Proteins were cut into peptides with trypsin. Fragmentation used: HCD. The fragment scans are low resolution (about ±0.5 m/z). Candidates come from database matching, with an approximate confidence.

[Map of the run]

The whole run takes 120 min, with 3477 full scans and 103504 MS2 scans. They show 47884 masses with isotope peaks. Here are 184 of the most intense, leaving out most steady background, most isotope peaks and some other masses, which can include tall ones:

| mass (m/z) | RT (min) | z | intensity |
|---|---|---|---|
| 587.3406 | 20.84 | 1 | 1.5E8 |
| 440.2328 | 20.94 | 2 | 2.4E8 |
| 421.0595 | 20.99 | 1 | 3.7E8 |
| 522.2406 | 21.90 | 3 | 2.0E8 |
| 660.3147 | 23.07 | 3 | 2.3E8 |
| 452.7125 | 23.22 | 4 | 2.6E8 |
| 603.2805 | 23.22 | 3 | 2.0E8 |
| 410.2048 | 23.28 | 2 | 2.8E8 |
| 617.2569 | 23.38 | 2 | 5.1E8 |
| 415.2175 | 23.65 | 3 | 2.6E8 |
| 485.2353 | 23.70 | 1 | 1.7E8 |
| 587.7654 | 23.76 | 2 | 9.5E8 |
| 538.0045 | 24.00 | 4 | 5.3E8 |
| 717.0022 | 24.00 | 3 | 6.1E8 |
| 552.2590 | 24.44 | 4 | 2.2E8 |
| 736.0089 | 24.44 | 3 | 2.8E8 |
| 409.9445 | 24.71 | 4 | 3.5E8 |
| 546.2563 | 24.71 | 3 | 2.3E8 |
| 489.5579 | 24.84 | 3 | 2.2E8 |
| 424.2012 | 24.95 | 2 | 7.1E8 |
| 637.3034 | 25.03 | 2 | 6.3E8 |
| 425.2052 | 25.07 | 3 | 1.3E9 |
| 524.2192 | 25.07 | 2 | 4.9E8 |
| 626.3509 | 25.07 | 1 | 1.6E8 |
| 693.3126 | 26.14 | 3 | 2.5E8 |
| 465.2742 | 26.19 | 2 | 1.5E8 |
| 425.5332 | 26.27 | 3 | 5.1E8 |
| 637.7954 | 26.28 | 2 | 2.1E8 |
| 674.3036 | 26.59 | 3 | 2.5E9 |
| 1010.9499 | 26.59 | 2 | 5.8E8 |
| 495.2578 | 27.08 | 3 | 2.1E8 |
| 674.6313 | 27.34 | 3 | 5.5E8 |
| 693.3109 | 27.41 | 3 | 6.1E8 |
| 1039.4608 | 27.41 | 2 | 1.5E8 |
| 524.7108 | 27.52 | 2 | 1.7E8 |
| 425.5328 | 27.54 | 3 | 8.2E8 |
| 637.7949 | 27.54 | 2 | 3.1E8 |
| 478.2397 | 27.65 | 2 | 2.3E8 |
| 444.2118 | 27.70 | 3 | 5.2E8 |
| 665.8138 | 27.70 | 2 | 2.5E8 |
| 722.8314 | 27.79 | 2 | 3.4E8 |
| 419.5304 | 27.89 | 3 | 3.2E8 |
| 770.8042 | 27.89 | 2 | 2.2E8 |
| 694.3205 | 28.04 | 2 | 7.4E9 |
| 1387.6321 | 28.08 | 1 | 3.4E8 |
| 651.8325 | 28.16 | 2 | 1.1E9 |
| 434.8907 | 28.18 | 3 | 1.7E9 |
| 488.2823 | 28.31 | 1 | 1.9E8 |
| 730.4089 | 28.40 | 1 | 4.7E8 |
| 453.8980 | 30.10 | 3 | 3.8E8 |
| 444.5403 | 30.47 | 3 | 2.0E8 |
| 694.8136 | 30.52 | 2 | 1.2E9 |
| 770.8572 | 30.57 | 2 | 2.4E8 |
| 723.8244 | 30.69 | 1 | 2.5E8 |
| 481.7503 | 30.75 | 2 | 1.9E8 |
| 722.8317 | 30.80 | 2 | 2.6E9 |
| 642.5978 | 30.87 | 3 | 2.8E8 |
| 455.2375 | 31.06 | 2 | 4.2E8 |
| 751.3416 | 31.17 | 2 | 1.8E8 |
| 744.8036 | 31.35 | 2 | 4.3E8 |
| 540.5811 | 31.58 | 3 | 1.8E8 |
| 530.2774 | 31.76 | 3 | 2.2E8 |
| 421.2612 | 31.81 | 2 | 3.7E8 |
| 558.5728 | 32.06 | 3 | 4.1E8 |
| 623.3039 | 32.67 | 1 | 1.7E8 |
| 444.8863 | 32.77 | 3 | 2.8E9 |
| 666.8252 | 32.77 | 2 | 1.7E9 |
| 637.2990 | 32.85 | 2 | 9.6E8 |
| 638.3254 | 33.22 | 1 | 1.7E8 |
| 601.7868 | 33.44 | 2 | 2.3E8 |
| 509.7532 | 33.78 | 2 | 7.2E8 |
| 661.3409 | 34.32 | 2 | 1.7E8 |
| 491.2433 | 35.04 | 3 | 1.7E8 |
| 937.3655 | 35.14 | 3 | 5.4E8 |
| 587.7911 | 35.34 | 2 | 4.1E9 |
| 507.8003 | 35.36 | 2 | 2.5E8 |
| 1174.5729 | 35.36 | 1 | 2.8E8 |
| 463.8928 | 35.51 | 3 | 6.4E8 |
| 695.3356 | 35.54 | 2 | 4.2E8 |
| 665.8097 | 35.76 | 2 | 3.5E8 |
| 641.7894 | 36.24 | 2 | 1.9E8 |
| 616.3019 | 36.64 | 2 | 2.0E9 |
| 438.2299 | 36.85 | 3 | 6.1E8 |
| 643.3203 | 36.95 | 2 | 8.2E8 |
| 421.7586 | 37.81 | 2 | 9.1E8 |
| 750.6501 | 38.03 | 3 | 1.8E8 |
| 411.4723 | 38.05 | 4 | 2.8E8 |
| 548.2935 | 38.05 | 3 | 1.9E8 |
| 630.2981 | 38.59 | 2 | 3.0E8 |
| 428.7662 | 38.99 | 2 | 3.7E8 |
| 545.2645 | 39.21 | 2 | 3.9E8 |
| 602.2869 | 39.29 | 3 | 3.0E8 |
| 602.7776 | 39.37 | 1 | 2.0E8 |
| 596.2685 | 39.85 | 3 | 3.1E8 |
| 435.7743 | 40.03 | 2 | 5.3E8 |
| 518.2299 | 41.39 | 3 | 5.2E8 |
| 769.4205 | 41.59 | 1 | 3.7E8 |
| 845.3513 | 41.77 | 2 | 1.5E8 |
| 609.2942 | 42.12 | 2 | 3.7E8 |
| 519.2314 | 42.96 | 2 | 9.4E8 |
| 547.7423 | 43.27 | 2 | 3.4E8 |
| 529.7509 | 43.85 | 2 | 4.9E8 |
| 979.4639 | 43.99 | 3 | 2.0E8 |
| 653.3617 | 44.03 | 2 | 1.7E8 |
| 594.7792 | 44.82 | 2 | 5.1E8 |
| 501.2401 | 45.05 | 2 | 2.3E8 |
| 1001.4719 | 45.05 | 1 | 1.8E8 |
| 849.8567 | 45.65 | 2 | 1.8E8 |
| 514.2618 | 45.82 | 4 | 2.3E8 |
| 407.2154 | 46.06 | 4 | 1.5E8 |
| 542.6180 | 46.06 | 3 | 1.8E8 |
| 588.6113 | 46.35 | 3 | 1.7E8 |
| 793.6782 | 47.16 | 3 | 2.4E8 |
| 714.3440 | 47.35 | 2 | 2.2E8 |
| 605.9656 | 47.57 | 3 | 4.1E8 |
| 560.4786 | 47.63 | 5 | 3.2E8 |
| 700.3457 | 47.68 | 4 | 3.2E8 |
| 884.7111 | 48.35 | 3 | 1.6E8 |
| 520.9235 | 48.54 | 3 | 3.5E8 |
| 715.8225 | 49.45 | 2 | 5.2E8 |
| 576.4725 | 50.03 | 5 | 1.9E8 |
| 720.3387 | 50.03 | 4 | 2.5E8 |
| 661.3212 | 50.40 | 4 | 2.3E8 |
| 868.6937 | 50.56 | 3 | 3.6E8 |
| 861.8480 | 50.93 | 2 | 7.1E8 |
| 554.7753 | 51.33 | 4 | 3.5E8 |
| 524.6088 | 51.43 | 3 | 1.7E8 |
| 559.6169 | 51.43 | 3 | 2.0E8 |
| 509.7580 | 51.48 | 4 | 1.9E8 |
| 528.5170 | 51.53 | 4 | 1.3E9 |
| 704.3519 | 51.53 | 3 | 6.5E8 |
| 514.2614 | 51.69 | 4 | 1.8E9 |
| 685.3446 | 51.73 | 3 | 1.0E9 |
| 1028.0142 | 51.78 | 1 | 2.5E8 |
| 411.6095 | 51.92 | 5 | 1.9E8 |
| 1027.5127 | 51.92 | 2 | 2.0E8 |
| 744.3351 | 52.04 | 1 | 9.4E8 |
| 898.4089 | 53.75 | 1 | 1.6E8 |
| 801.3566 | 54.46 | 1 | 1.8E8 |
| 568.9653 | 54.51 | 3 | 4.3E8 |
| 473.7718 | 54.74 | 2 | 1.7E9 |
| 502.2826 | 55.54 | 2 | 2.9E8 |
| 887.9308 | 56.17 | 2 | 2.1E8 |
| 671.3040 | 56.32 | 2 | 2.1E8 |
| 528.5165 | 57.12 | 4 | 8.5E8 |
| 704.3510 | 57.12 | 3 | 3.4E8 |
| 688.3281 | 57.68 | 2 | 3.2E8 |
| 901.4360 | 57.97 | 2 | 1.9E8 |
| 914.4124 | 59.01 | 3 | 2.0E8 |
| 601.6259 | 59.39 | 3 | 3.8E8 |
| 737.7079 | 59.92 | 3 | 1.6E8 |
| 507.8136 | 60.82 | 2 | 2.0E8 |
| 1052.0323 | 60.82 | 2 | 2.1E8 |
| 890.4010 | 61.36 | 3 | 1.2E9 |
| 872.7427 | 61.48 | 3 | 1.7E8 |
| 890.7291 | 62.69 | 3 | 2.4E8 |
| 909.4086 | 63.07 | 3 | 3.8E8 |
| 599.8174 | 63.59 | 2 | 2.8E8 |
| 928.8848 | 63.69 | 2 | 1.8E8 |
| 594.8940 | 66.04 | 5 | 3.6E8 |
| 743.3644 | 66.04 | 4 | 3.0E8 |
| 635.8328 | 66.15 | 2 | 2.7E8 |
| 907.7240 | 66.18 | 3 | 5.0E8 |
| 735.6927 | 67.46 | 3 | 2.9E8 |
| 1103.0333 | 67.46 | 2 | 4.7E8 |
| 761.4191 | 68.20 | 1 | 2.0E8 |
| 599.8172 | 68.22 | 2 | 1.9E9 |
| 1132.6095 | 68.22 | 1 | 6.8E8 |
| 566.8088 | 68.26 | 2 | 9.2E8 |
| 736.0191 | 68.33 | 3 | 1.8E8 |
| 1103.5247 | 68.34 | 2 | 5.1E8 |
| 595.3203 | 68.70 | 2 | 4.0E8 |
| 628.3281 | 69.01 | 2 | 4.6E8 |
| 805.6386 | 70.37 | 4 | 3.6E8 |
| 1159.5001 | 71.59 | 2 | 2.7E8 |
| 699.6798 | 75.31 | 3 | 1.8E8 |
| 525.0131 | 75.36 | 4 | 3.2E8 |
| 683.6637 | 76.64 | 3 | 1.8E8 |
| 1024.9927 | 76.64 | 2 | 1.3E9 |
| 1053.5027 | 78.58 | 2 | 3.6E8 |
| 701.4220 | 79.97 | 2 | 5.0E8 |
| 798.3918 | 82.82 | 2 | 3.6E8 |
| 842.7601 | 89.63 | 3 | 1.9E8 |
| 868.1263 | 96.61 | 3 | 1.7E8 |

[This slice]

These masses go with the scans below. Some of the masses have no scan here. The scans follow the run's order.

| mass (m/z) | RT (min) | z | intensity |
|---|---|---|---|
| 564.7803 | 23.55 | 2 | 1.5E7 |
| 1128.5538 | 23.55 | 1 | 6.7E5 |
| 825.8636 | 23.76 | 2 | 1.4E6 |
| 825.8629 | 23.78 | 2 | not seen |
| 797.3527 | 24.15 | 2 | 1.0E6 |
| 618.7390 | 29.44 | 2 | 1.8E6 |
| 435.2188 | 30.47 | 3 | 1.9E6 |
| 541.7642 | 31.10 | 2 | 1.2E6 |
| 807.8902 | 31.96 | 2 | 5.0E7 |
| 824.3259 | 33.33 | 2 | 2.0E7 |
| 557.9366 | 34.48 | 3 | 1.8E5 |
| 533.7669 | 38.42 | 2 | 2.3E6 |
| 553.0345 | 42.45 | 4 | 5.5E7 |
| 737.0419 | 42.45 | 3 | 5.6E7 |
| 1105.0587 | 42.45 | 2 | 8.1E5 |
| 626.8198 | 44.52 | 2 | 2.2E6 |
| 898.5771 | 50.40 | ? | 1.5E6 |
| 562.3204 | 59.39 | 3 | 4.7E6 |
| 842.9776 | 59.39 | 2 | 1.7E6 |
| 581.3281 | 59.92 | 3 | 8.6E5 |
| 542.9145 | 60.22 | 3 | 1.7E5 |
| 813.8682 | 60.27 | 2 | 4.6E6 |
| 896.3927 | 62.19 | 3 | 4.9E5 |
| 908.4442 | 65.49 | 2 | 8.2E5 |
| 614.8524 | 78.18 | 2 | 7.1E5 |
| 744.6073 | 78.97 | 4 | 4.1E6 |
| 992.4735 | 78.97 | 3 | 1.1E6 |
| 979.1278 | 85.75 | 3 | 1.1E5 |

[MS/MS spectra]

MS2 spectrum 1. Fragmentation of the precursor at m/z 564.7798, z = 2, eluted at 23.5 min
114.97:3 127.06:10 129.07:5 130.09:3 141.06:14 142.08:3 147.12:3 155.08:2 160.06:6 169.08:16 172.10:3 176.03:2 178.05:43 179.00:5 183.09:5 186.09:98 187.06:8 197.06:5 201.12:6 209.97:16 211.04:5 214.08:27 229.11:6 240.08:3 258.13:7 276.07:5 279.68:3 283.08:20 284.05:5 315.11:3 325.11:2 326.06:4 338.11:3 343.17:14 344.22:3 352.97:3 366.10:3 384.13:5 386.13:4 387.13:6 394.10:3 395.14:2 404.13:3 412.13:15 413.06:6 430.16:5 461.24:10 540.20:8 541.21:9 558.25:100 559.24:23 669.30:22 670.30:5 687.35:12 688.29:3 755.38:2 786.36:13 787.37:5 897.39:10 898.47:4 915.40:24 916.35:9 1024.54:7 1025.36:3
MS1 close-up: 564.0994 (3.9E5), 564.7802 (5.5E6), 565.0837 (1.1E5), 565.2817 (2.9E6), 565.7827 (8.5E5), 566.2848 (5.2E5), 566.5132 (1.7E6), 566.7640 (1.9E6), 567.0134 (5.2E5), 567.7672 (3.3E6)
Candidate peptides:
  NVEVEPGQEK, 99%
Marked peaks:
y1-H2O	129.07
y1	147.12
a2	186.09
b2-NH3	197.06
b2	214.08
y2-H2O	258.13
y2	276.07
y5^2+	279.68
a3	315.11
b3-H2O	325.11
b3-NH3	326.06
b3	343.17
y3-H2O	386.13
y3-NH3	387.13
y3	404.13
y4	461.24
y5-H2O	540.20
y5-NH3	541.21
y5	558.25
y5 isotope	559.24
y6-H2O	669.30
y6	687.35
y6 isotope	688.29
y7	786.36
y7 isotope	787.37
y8-H2O	897.39
y8	915.40
y8 isotope	916.35

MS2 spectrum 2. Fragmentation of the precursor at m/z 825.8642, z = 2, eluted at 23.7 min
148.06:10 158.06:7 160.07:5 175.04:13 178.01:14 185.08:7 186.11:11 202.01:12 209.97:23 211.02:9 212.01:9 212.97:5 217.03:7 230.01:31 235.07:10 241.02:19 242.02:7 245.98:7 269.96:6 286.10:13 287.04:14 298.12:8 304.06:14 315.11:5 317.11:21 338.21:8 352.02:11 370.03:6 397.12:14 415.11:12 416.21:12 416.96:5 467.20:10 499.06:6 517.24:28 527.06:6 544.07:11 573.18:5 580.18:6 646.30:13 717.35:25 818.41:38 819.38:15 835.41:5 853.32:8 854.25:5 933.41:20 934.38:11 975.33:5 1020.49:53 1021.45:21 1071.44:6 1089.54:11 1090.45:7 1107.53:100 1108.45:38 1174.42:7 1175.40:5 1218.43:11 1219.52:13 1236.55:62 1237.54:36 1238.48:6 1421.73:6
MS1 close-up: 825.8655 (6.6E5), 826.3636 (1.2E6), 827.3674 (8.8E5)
Candidate peptides:
  (+57.02)-GDGQESSDTAETVAAR, 35%
  GD(+57.02)GQESSDTAETVAAR, 30%
The fragments leave the site open.
Marked peaks (first sequence):
y1-NH3	158.06
y1	175.04
a2	202.01
b2-H2O	212.01
b2	230.01
y2	245.98
b3	287.04
y3	317.11
b4-H2O	397.12
b4	415.11
y4	416.21
y9^2+	467.20
y5	517.24
b5-NH3	527.06
b5	544.07
y6	646.30
y7	717.35
y8	818.41
y8 isotope	819.38
y9	933.41
y10	1020.49
y10 isotope	1021.45
y11-H2O	1089.54
y11	1107.53
y11 isotope	1108.45
b12-NH3	1218.43
y12-NH3	1219.52
y12	1236.55
y12 isotope	1237.54
y14	1421.73

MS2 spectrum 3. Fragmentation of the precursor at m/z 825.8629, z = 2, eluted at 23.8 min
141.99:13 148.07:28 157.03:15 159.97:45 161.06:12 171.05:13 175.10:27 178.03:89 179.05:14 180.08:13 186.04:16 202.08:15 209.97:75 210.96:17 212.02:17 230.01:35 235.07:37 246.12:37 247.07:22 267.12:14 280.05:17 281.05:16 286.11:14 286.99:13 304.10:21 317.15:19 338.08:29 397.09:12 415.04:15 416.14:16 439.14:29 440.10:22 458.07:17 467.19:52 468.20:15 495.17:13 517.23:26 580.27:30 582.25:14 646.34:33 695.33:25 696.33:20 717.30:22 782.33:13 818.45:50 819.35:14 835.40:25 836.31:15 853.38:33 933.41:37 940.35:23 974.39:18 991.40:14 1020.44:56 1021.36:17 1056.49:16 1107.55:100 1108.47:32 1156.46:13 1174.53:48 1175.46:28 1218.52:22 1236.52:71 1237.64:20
Candidate peptides:
  (+57.02)-GDGQESSDTAETVAAR, 45%
  GD(+57.02)GQESSDTAETVAAR, 20%
The fragments leave the site open.
Marked peaks (first sequence):
y1-H2O	157.03
y1	175.10
a2	202.08
b2-H2O	212.02
b2	230.01
y2	246.12
y3	317.15
b4-H2O	397.09
b4	415.04
y4	416.14
y9^2+	467.19
y5	517.23
y6	646.34
y7	717.30
y8	818.45
y8 isotope	819.35
y9	933.41
y10	1020.44
y10 isotope	1021.36
y11	1107.55
y11 isotope	1108.47
y12	1236.52
y12 isotope	1237.64

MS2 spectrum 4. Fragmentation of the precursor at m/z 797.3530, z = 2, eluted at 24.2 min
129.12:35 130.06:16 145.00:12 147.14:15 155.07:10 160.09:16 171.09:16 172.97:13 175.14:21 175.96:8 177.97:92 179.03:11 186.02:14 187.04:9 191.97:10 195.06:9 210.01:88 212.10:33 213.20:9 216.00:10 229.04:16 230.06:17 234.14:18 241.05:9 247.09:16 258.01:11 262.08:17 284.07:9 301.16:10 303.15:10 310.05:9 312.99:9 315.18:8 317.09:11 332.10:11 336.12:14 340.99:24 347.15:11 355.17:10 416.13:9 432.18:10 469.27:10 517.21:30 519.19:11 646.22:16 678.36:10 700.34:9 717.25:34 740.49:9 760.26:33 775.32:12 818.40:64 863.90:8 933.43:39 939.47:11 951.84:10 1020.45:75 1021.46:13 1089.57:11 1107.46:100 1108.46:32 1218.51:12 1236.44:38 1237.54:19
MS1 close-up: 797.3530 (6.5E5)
Candidate peptides:
  GDGQESSDTAETVAAR, 99%
Marked peaks:
a2	145.00
b2-H2O	155.07
b2	172.97
y1	175.14
b3-H2O	212.10
y2-NH3	229.04
b3	230.06
y3	317.09
b4-NH3	340.99
y4	416.13
y5	517.21
y6	646.22
y7-NH3	700.34
y7	717.25
y8	818.40
y9	933.43
y10	1020.45
y10 isotope	1021.46
y11	1107.46
y11 isotope	1108.46
y12-H2O	1218.51
y12	1236.44
y12 isotope	1237.54

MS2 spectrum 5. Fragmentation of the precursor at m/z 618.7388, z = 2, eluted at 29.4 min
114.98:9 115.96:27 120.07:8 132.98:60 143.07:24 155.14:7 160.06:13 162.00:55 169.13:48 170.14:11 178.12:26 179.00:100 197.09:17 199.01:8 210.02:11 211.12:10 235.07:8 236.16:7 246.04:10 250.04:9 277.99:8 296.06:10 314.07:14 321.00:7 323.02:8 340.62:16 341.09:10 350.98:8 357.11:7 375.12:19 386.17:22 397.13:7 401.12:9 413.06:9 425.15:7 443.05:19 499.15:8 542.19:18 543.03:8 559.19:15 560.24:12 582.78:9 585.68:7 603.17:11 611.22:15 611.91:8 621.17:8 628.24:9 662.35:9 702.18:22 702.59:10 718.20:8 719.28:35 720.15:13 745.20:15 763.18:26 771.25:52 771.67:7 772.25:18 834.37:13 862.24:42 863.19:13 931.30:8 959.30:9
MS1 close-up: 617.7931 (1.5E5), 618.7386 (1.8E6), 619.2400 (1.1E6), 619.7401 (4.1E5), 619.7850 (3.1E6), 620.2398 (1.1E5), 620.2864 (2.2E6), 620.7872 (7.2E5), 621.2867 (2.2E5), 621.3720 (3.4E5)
Candidate peptides:
  VPTDEC(+57.02)C(+57.02)PVC(+57.02), 99%
Marked peaks:
y1-NH3	162.00
a2	169.13
y1	179.00
b2	197.09
y2	277.99
y3-H2O	357.11
y3	375.12
b4	413.06
b5	542.19
b5 isotope	543.03
b6	702.18
b7	862.24
b7 isotope	863.19
a8	931.30
b8	959.30

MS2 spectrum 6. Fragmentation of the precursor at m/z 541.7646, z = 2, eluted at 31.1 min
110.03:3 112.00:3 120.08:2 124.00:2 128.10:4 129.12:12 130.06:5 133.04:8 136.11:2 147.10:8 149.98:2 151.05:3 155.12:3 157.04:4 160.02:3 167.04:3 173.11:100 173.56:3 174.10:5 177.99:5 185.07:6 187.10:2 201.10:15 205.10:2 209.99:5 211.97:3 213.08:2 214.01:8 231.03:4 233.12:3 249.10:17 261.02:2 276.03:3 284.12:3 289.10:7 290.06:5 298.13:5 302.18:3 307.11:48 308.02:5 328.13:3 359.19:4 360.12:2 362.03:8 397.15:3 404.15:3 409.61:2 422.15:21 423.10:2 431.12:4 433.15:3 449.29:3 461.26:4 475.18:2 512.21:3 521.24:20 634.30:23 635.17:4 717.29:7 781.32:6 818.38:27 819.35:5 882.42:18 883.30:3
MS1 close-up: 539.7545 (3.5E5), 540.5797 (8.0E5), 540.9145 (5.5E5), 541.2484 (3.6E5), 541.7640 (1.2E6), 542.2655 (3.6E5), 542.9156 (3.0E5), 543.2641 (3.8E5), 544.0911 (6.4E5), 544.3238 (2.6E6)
Candidate peptides:
  TVTM(+15.99)IVDC(+57.02)K, 99%
Marked peaks:
y1-H2O	129.12
y1	147.10
a2	173.11
b2	201.10
b3-H2O	284.12
y2-H2O	289.10
b3	302.18
y2	307.11
y3-H2O	404.15
y3	422.15
y3 isotope	423.10
b4-H2O	431.12
b4	449.29
y4	521.24
y5	634.30
y5 isotope	635.17
y6	781.32
y7	882.42
y7 isotope	883.30

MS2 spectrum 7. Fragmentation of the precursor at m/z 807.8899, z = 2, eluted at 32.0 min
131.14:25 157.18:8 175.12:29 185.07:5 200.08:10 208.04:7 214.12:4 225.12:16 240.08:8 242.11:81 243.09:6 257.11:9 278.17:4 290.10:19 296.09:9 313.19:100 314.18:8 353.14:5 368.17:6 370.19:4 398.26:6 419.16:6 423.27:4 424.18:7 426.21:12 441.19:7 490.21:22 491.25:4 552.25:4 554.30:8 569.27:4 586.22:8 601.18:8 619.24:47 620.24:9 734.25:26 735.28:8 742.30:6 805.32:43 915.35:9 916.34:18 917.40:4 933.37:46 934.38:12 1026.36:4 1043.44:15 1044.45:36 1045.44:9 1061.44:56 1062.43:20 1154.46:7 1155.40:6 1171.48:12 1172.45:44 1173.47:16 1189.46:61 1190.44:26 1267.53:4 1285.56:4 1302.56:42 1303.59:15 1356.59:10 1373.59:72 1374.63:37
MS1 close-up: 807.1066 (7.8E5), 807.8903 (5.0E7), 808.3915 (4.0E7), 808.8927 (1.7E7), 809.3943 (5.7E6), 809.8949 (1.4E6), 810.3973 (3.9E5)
Candidate peptides:
  IQALQQQADEAEDR, 99%
Marked peaks:
y1-H2O	157.18
y1	175.12
a2	214.12
b2-NH3	225.12
b2	242.11
y2	290.10
b3-NH3	296.09
b3	313.19
a4	398.26
y3	419.16
b4	426.21
y4	490.21
y4 isotope	491.25
b5	554.30
y10-H2O^2+	586.22
y5-H2O	601.18
y5	619.24
y5 isotope	620.24
y6	734.25
y6 isotope	735.28
y13-H2O^2+	742.30
y7	805.32
y8-H2O	915.35
y8-NH3	916.34
y8-NH3 isotope	917.40
y8	933.37
y8 isotope	934.38
y9-H2O	1043.44
y9	1061.44
y9 isotope	1062.43
y10-H2O	1171.48
y10-NH3	1172.45
y10-NH3 isotope	1173.47
y10	1189.46
y10 isotope	1190.44
y11-NH3	1285.56
y11	1302.56
y11 isotope	1303.59
y12-NH3	1356.59
y12	1373.59
y12 isotope	1374.63

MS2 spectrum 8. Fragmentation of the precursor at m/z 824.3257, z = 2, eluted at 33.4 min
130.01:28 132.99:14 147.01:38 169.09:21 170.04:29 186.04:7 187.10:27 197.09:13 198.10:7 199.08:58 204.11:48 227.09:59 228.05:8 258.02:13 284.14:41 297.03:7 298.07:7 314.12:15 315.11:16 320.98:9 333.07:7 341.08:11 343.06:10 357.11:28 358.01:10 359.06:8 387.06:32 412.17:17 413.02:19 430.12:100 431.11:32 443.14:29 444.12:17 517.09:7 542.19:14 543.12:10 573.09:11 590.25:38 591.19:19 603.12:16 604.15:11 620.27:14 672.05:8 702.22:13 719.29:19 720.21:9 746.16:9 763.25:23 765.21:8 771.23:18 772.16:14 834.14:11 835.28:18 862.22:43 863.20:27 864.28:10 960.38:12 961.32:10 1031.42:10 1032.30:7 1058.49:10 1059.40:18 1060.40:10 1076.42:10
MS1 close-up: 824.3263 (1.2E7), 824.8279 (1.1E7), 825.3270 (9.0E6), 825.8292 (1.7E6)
Against scan 5, this peptide measures about 411.17 Da heavier. The peaks in common include that scan's b2, b5, b6 and b7. Moved by the same mass: scan 5's y1 to 590.25 (y5 here).
Candidate peptides:
  VPTDEC(+57.02)C(+57.02)PVC(+57.02)PEGQ, 99%
Marked peaks:
y1-NH3	130.01
y1	147.01
a2	169.09
y2-H2O	186.04
b2	197.09
y2	204.11
b3	298.07
y3-H2O	315.11
y3	333.07
y4-H2O	412.17
b4 or y4-NH3	413.02
y4	430.12
y4 isotope	431.11
b5	542.19
y5	590.25
y5 isotope	591.19
b6	702.22
b7	862.22
b7 isotope	863.20
b9	1058.49

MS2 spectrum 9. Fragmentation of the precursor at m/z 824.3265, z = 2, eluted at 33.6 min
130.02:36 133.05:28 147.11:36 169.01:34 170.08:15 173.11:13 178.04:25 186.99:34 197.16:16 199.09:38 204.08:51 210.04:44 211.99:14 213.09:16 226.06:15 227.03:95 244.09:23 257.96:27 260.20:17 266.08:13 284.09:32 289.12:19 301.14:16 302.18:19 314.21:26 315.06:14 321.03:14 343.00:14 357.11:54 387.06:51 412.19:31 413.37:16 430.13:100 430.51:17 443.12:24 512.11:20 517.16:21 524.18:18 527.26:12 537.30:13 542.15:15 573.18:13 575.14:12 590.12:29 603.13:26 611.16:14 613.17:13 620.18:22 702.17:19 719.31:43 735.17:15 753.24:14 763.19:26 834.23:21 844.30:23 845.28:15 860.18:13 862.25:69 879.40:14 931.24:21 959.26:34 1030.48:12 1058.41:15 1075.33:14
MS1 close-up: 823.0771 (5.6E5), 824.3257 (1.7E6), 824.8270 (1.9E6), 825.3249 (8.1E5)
The same precursor as scan 8 and at about the same time. Recurring here: scan 8's b5, b6, b7, b9, y1, y2, y4 and y5.
Candidate peptides:
  VPTDEC(+57.02)C(+57.02)PVC(+57.02)PEGQ, 99%
Marked peaks:
y1-NH3	130.02
y1	147.11
a2	169.01
y2-NH3	186.99
b2	197.16
y2	204.08
y4	430.13
b5-H2O	524.18
b5	542.15
y5-NH3	573.18
y5	590.12
b6	702.17
a7	834.23
b7-H2O	844.30
b7-H2O isotope	845.28
b7	862.25
b8	959.26
b9	1058.41

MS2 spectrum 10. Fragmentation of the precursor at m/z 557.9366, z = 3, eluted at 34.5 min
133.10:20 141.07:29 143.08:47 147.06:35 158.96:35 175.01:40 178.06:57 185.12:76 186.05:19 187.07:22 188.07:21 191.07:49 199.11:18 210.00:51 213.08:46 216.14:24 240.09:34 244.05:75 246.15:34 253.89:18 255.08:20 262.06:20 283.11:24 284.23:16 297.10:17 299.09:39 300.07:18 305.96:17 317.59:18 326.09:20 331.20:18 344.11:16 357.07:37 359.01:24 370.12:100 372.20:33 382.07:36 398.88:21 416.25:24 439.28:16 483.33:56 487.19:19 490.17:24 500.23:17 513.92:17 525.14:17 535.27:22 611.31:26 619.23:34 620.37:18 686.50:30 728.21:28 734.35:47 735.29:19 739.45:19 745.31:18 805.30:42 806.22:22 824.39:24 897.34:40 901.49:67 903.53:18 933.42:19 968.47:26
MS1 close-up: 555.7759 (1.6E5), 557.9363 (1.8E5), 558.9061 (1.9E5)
Compared with scan 7, this peptide measures about 57.02 Da heavier. Recurring here: that scan's y1, y4, y5, y6, y7 and y8. Shifted by that mass: that scan's b2 to 299.09, b3 to 370.12, b4 to 483.33, b5 to 611.31.
Candidate peptides:
  (+57.02)-IQALQQQADEAEDR, 75%
Marked peaks:
a1	143.08
y1	175.01
b2	299.09
b3	370.12
b4	483.33
y4	490.17
b5	611.31
y5	619.23
y5 isotope	620.37
y6	734.35
y6 isotope	735.29
b6	739.45
y7	805.30
y7 isotope	806.22
y8	933.42

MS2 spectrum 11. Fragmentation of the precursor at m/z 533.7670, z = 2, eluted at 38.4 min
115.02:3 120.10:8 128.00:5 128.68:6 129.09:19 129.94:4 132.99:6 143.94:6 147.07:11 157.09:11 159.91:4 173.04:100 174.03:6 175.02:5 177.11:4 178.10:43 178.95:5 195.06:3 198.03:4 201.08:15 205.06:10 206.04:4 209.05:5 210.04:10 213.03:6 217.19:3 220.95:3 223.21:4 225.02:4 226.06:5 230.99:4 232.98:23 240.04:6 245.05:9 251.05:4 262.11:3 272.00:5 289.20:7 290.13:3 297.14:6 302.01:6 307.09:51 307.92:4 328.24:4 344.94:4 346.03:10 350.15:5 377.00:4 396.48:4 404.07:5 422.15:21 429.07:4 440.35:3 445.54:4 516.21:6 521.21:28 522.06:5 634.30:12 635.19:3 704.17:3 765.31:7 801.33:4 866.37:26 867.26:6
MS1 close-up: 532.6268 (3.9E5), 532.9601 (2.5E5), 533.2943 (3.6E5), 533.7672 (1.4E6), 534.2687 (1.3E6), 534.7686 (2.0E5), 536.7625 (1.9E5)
Against scan 6, this peptide measures about 16.00 Da lighter. Shared peaks include scan 6's b2, y1, y2, y3, y4 and y5. Moved by the same mass: that scan's y6 to 765.31, y7 to 866.37.
Candidate peptides:
  TVTMIVDC(+57.02)K, 99%
Marked peaks:
y1-H2O	129.09
y1	147.07
a2	173.04
b2	201.08
y2	307.09
y3-H2O	404.07
y3	422.15
y4	521.21
y4 isotope	522.06
y5	634.30
y5 isotope	635.19
y6	765.31
y7	866.37
y7 isotope	867.26

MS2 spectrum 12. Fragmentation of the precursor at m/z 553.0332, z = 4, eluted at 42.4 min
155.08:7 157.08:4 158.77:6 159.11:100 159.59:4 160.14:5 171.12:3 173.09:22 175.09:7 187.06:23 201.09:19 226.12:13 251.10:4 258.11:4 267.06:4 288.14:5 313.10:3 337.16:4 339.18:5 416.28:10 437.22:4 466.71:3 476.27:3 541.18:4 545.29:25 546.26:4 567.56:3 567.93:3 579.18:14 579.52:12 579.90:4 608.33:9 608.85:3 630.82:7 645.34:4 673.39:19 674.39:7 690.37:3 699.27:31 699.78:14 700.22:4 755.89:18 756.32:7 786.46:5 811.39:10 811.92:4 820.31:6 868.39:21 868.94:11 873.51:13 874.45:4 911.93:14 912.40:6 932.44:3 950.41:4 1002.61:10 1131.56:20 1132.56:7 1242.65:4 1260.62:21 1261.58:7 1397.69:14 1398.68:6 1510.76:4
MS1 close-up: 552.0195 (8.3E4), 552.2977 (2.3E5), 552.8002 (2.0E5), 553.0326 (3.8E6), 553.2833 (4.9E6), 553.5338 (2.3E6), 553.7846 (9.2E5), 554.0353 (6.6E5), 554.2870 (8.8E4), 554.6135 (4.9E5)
Candidate peptides:
  SVAESPQLHEEESLKEQLR, 99%
Marked peaks:
y1-H2O	157.08
a2	159.11
y1	175.09
b2	187.06
b3	258.11
y2	288.14
y5^2+	337.16
y3	416.28
y7^2+	437.22
y4	545.29
y4 isotope	546.26
y14^3+	579.52
y15^3+	608.33
y10^2+	630.82
y5	673.39
y5 isotope	674.39
y11-H2O^2+	690.37
b7	699.27
y11^2+	699.78
y12^2+	755.89
y6	786.46
y13-NH3^2+ or y13-H2O^2+	811.39
y14^2+	868.39
y7	873.51
y7 isotope	874.45
y15^2+	911.93
b9-NH3	932.44
y8	1002.61
y9	1131.56
y9 isotope	1132.56
y10-H2O	1242.65
y10	1260.62
y10 isotope	1261.58
y11	1397.69
y11 isotope	1398.68
y12	1510.76

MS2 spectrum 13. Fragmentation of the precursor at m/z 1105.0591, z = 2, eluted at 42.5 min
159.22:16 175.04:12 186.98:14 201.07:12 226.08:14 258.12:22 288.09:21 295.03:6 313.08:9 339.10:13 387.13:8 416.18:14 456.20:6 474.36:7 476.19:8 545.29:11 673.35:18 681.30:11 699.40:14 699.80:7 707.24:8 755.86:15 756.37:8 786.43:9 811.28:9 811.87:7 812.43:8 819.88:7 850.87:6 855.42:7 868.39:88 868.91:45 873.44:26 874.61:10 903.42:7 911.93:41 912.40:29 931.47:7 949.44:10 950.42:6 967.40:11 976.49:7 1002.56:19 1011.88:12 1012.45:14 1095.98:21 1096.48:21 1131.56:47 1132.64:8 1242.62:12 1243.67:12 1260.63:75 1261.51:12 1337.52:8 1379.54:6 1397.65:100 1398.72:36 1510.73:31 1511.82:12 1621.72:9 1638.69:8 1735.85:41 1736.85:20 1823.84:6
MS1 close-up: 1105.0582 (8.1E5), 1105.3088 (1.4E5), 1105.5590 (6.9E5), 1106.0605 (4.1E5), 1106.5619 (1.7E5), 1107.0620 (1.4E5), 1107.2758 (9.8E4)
Same neutral mass as scan 12, at another charge and at about the same time. The peaks in common include scan 12's y9, y10, y11, y11^2+, y12, y12^2+, y14^2+ and y15^2+.
Candidate peptides:
  SVAESPQLHEEESLKEQLR, 99%
Marked peaks:
y1	175.04
b2	186.98
b3	258.12
y2	288.09
b4	387.13
y3	416.18
b5-H2O	456.20
b5	474.36
y4	545.29
y5	673.35
b7-H2O	681.30
y11^2+	699.80
y12^2+	755.86
y6	786.43
y13^2+	819.88
y7-H2O	855.42
y14^2+	868.39
y7	873.44
y7 isotope	874.61
y15^2+	911.93
b9-H2O	931.47
b9	949.44
b9 isotope	950.42
y16-H2O^2+	967.40
y16^2+	976.49
y8	1002.56
y17^2+	1012.45
precursor-H2O^2+	1095.98
y9	1131.56
y9 isotope	1132.64
y10-H2O	1242.62
y10-H2O isotope	1243.67
y10	1260.63
y10 isotope	1261.51
y11-H2O	1379.54
y11	1397.65
y11 isotope	1398.72
y12	1510.73
y12 isotope	1511.82
y13-NH3	1621.72
y13	1638.69
y14	1735.85
y14 isotope	1736.85

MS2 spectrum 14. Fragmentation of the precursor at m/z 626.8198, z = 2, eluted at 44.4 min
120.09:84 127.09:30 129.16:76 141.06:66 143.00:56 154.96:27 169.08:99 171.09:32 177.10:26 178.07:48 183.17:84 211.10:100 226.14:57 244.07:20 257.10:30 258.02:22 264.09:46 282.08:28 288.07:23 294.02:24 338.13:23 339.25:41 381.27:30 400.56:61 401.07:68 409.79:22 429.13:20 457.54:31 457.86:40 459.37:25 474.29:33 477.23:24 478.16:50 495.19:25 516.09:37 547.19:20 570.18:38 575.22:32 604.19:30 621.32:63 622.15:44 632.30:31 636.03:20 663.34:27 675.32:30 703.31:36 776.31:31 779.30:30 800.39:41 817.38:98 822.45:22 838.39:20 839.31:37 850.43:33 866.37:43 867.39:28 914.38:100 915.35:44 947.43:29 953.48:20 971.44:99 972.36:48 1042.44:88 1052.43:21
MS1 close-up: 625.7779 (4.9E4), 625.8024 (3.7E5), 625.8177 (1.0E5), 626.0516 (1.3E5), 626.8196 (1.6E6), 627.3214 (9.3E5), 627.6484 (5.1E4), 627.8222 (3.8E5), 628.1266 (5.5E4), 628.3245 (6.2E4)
Candidate peptides:
  LPAGPPVSGHFSS, 99%
Marked peaks:
Imm-F	120.09
a2	183.17
b2	211.10
b3	282.08
b4	339.25
y9^2+	457.86
y4	477.23
y12^2+	570.18
y6	621.32
b7	632.30
y8	817.38
y9	914.38
y9 isotope	915.35
y10-H2O	953.48
y10	971.44
y10 isotope	972.36
y11	1042.44

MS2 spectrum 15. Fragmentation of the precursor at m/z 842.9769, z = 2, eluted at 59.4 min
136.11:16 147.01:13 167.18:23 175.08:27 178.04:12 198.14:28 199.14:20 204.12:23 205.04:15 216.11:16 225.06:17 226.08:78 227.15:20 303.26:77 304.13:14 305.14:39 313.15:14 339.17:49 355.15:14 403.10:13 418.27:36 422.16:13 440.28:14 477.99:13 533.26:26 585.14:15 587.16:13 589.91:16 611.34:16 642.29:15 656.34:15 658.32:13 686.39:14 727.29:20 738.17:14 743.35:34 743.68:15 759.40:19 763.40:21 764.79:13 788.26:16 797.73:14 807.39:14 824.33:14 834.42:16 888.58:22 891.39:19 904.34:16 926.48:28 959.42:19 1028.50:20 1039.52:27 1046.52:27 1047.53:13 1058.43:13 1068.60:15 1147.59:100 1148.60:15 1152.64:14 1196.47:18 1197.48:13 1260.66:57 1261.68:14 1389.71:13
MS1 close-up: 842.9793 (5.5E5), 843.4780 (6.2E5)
Candidate peptides:
  KAPQLTSAELIDLTGK, 99%
Marked peaks:
y1	147.01
y2	204.12
y3	305.14
y4	418.27
y5	533.26
a6	611.34
y14^2+	743.35
y7	759.40
y8	888.58
b9	926.48
y9	959.42
y10-H2O	1028.50
b10	1039.52
y10	1046.52
y10 isotope	1047.53
y11	1147.59
y11 isotope	1148.60
b11	1152.64
y12	1260.66
y12 isotope	1261.68

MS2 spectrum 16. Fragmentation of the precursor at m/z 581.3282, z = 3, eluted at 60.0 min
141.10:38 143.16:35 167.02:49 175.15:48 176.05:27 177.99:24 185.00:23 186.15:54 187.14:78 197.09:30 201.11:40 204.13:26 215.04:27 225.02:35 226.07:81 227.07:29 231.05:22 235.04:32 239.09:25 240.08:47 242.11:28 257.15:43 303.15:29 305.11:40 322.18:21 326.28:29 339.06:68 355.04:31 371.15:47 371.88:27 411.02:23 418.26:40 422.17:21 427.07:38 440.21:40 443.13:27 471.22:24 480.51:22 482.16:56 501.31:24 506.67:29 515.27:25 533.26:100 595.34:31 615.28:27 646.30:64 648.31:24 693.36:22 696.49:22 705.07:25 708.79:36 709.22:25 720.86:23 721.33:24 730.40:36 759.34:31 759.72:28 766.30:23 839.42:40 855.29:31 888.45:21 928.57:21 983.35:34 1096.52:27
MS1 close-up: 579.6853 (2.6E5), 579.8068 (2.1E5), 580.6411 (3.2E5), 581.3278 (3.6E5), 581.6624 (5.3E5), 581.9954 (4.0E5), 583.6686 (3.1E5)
Relative to scan 15, the neutral mass is about 57.02 Da heavier. Recurring here: that scan's y2, y3, y4, y5, y7 and y8. Moved by the same mass: scan 15's b10 to 1096.52.
Candidate peptides:
  (+57.02)-KAPQLTSAELIDLTGK, 70%
  K(+57.02)APQLTSAELIDLTGK, 15%
The fragments leave the site open.
Marked peaks (first sequence):
b1 or y2-H2O	186.15
y2	204.13
b2-H2O	239.09
b2-NH3	240.08
b4^2+	242.11
b2	257.15
y3	305.11
y4	418.26
y9-H2O^2+	471.22
y9^2+	480.51
b4	482.16
y5	533.26
b5	595.34
y6	646.30
b6	696.49
y7	759.34
b7-NH3	766.30
y8	888.45
b10	1096.52

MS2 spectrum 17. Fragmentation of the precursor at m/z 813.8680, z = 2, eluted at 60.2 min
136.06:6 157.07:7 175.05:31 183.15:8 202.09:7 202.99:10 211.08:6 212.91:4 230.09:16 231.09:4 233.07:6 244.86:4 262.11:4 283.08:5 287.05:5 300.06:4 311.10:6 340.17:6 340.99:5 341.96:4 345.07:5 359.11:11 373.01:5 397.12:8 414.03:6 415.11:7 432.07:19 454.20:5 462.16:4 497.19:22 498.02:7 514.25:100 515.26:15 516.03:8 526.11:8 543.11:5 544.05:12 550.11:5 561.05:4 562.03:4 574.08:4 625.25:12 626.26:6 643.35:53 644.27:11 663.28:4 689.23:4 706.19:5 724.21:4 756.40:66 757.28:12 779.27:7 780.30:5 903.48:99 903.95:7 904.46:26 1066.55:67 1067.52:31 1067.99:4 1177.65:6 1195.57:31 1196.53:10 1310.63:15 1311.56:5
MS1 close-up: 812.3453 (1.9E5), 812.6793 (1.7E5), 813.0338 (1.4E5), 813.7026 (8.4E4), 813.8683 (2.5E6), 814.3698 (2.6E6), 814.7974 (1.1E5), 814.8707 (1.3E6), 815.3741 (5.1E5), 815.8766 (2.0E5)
Candidate peptides:
  SDNDEYFIEPLER, 99%
Marked peaks:
Imm-Y	136.06
y1-H2O	157.07
y1 or a2	175.05
b2	202.99
y2-NH3	287.05
b3-NH3	300.06
b4-H2O	414.03
b4-NH3	415.11
b4	432.07
y4-NH3	497.19
y4-NH3 isotope	498.02
y4	514.25
y4 isotope	515.26
b5-H2O	543.11
b5-NH3	544.05
b5	561.05
y5-H2O	625.25
y5	643.35
y5 isotope	644.27
b6-H2O	706.19
b6	724.21
y6	756.40
y6 isotope	757.28
y7	903.48
y8	1066.55
y8 isotope	1067.52
y9-H2O	1177.65
y9	1195.57
y9 isotope	1196.53
y10	1310.63
y10 isotope	1311.56

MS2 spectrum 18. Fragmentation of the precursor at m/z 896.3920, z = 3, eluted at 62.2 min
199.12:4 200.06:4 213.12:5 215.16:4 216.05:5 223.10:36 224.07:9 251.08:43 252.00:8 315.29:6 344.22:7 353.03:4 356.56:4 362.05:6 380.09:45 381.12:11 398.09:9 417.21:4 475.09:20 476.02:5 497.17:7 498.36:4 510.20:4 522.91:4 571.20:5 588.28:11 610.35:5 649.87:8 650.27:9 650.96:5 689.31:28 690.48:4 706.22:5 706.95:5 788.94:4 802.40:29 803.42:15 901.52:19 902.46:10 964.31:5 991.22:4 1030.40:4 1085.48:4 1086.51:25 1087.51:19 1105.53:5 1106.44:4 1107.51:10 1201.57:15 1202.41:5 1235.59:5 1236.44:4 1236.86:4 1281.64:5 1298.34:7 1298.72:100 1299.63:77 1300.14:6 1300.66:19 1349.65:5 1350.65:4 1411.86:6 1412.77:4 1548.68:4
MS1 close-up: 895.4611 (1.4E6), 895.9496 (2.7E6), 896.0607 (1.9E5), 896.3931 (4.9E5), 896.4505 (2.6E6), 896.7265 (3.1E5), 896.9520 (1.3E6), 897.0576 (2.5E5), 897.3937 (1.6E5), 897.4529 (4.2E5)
Candidate peptides:
  DEEEAEGAEPGSAPGQEPEAPPPATPQ, 35%
Marked peaks:
y4-H2O	398.09
a4	475.09
y6	610.35
y7-H2O	689.31
y7-H2O isotope	690.48
b21-H2O^2+	1030.40
a11	1086.51
b12	1201.57
b12 isotope	1202.41

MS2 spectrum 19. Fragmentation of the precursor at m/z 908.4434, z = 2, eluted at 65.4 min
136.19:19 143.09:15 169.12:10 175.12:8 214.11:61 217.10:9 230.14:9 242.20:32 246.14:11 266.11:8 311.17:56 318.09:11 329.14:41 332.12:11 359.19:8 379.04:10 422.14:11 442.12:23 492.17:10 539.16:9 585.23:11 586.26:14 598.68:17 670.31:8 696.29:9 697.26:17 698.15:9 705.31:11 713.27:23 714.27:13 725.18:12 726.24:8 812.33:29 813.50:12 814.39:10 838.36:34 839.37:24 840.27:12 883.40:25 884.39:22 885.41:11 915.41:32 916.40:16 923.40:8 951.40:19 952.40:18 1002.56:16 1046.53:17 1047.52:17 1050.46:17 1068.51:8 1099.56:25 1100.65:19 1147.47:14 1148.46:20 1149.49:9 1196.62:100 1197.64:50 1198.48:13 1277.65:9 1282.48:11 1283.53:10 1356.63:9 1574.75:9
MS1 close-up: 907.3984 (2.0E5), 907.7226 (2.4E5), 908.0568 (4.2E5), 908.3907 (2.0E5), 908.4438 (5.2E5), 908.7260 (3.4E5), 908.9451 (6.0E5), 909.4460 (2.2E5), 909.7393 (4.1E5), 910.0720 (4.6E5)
Candidate peptides:
  (+57.02)-ALSMC(+57.02)PPSPLGC(+57.02)ELVK, 70%
Marked peaks:
a2	214.11
b2	242.20
y2	246.14
b3-H2O	311.17
b3	329.14
y3	359.19
b4-H2O	442.12
y6	705.31
b7	814.39
b8-H2O	883.40
y8	915.41
y8 isotope	916.40
y9	1002.56
y10	1099.56
y10 isotope	1100.65
y11	1196.62
y11 isotope	1197.64
y12	1356.63
y14	1574.75

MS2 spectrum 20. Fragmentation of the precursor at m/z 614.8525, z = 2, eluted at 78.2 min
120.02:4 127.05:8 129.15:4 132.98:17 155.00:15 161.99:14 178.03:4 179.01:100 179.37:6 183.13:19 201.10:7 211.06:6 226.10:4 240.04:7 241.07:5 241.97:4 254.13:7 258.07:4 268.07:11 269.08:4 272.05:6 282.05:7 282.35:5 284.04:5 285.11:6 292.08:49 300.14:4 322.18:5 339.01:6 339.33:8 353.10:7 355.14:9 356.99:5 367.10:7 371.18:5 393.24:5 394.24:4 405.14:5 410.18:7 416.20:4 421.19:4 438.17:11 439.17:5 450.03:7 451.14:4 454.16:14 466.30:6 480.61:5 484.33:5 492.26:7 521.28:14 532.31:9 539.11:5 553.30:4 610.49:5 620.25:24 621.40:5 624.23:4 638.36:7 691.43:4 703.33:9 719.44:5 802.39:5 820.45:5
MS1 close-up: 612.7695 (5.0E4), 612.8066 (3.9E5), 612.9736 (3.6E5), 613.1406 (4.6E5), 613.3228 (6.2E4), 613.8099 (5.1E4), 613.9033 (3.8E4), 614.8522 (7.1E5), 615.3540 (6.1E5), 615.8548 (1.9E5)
Candidate peptides:
  GPIVATVVTVLC(+57.02), 99%
Marked peaks:
a2	127.05
b2	155.00
y1-NH3	161.99
y1	179.01
a3	240.04
b3	268.07
y2	292.08
b4	367.10
a5	410.18
b5	438.17
y4	492.26
b6-H2O	521.28
b7-H2O	620.25
b7-H2O isotope	621.40
b7	638.36
b8-H2O	719.44
b9-H2O	820.45

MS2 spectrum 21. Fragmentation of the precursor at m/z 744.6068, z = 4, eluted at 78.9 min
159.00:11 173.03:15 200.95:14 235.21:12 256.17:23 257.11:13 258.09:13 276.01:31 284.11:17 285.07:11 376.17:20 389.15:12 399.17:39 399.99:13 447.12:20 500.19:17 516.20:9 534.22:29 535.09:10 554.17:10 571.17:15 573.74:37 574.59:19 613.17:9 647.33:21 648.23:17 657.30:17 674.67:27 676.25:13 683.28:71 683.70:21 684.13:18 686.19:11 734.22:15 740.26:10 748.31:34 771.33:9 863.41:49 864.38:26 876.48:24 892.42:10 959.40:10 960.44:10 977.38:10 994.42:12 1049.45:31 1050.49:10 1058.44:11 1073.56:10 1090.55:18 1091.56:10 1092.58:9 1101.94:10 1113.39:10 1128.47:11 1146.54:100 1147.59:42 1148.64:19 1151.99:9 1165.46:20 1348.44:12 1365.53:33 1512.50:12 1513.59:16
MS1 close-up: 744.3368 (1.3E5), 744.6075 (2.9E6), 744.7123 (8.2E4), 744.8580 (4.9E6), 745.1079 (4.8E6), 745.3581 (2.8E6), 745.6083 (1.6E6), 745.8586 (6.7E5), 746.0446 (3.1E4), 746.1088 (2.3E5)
Candidate peptides:
  AEGNGNMH(+57.02)ITLC(+57.02)DFIVPWDTLSATQK, 20%
  (+57.02)-AEGNGNMHITLC(+57.02)DFIVPWDTLSATQK, 5%
  AEGNGNM(+57.02)HITLC(+57.02)DFIVPWDTLSATQK, 5%
The fragments leave the site open.
Marked peaks (first sequence):
Imm-W	159.00
a2	173.03
b2	200.95
b3	258.09
y3	376.17
y4	447.12
y5-H2O	516.20
y5	534.22
y5 isotope	535.09
y10^2+	573.74
y6	647.33
precursor-H2O^4+	740.26
y7	748.31
y8	863.41
y8 isotope	864.38
y9	1049.45
y9 isotope	1050.49
y10	1146.54
y10 isotope	1147.59
y19^2+	1151.99
b20^2+	1165.46

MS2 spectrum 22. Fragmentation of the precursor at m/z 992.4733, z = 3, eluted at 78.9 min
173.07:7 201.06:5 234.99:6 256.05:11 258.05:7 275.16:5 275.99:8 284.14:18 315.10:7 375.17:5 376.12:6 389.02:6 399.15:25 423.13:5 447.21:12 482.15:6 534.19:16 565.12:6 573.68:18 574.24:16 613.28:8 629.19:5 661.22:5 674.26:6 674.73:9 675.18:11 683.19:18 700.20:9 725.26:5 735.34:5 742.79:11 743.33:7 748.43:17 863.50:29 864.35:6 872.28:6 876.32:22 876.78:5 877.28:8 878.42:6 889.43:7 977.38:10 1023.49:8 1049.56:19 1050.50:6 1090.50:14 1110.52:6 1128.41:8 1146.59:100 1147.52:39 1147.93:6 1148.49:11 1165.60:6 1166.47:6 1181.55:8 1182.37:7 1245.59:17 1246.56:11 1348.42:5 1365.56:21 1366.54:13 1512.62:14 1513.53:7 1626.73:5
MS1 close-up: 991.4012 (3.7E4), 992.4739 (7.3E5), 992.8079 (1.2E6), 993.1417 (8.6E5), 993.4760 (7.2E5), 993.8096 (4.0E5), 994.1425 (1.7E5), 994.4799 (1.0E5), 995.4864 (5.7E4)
Candidate peptides: unassigned

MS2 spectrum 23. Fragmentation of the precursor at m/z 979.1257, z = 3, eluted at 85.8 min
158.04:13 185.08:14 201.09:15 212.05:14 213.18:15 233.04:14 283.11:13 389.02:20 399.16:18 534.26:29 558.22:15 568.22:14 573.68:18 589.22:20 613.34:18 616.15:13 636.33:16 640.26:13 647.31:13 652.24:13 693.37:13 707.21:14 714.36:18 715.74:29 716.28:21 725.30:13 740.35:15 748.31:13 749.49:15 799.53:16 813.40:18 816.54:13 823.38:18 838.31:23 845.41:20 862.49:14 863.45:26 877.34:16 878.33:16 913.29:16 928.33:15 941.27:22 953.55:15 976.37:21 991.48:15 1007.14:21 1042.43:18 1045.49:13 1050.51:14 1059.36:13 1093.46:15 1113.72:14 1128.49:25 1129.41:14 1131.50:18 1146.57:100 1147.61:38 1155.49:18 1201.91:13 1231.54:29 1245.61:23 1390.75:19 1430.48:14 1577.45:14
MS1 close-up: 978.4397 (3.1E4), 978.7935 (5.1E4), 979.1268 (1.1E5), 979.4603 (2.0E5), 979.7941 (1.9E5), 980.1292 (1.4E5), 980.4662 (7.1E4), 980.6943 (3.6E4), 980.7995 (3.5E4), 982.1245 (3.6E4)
Candidate peptides:
  AEGN(+0.98)GNM(+15.99)HITLC(+57.02)DFIVPWDTLSATQK, 70%
  AEGNGN(+0.98)M(+15.99)HITLC(+57.02)DFIVPWDTLSATQK, 15%
The fragments leave the site open.
Marked peaks (first sequence):
b2	201.09
y5	534.26
y6	647.31
b13^2+	715.74
y7	748.31
y8-H2O	845.41
y8	863.45
b9	941.27
b10	1042.43
y18-H2O^2+	1045.49
y10	1146.57
y10 isotope	1147.61
b11	1155.49
y11	1245.61
b13	1430.48

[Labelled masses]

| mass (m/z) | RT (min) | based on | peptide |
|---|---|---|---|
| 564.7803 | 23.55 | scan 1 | NVEVEPGQEK |
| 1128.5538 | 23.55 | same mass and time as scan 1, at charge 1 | NVEVEPGQEK |
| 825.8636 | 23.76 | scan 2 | (+57.02)-GDGQESSDTAETVAAR (only a guess) |
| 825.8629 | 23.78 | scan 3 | (+57.02)-GDGQESSDTAETVAAR (only a guess) |
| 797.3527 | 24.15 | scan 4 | GDGQESSDTAETVAAR |
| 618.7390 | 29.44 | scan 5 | VPTDEC(+57.02)C(+57.02)PVC(+57.02) |
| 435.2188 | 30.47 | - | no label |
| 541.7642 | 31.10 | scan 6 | TVTM(+15.99)IVDC(+57.02)K |
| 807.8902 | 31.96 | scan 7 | IQALQQQADEAEDR |
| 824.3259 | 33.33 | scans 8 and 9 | VPTDEC(+57.02)C(+57.02)PVC(+57.02)PEGQ |
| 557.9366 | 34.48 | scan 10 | (+57.02)-IQALQQQADEAEDR (uncertain) |
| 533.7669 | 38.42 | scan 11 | TVTMIVDC(+57.02)K |
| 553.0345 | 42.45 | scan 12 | SVAESPQLHEEESLKEQLR |
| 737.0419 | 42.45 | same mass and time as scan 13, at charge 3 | SVAESPQLHEEESLKEQLR |
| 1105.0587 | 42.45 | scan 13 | SVAESPQLHEEESLKEQLR |
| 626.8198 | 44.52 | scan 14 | LPAGPPVSGHFSS |
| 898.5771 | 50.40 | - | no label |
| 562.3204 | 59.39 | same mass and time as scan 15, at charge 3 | KAPQLTSAELIDLTGK |
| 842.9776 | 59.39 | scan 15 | KAPQLTSAELIDLTGK |
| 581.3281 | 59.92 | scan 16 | (+57.02)-KAPQLTSAELIDLTGK (site uncertain) |
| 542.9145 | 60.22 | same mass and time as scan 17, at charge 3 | SDNDEYFIEPLER |
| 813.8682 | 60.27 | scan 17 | SDNDEYFIEPLER |
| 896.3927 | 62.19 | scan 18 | DEEEAEGAEPGSAPGQEPEAPPPATPQ (only a guess) |
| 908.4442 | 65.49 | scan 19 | (+57.02)-ALSMC(+57.02)PPSPLGC(+57.02)ELVK (uncertain) |
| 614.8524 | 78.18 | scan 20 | GPIVATVVTVLC(+57.02) |
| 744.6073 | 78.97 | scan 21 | AEGNGNMH(+57.02)ITLC(+57.02)DFIVPWDTLSATQK (only a guess) |
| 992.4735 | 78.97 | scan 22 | no label |
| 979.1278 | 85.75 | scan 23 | AEGN(+0.98)GNM(+15.99)HITLC(+57.02)DFIVPWDTLSATQK (site uncertain) |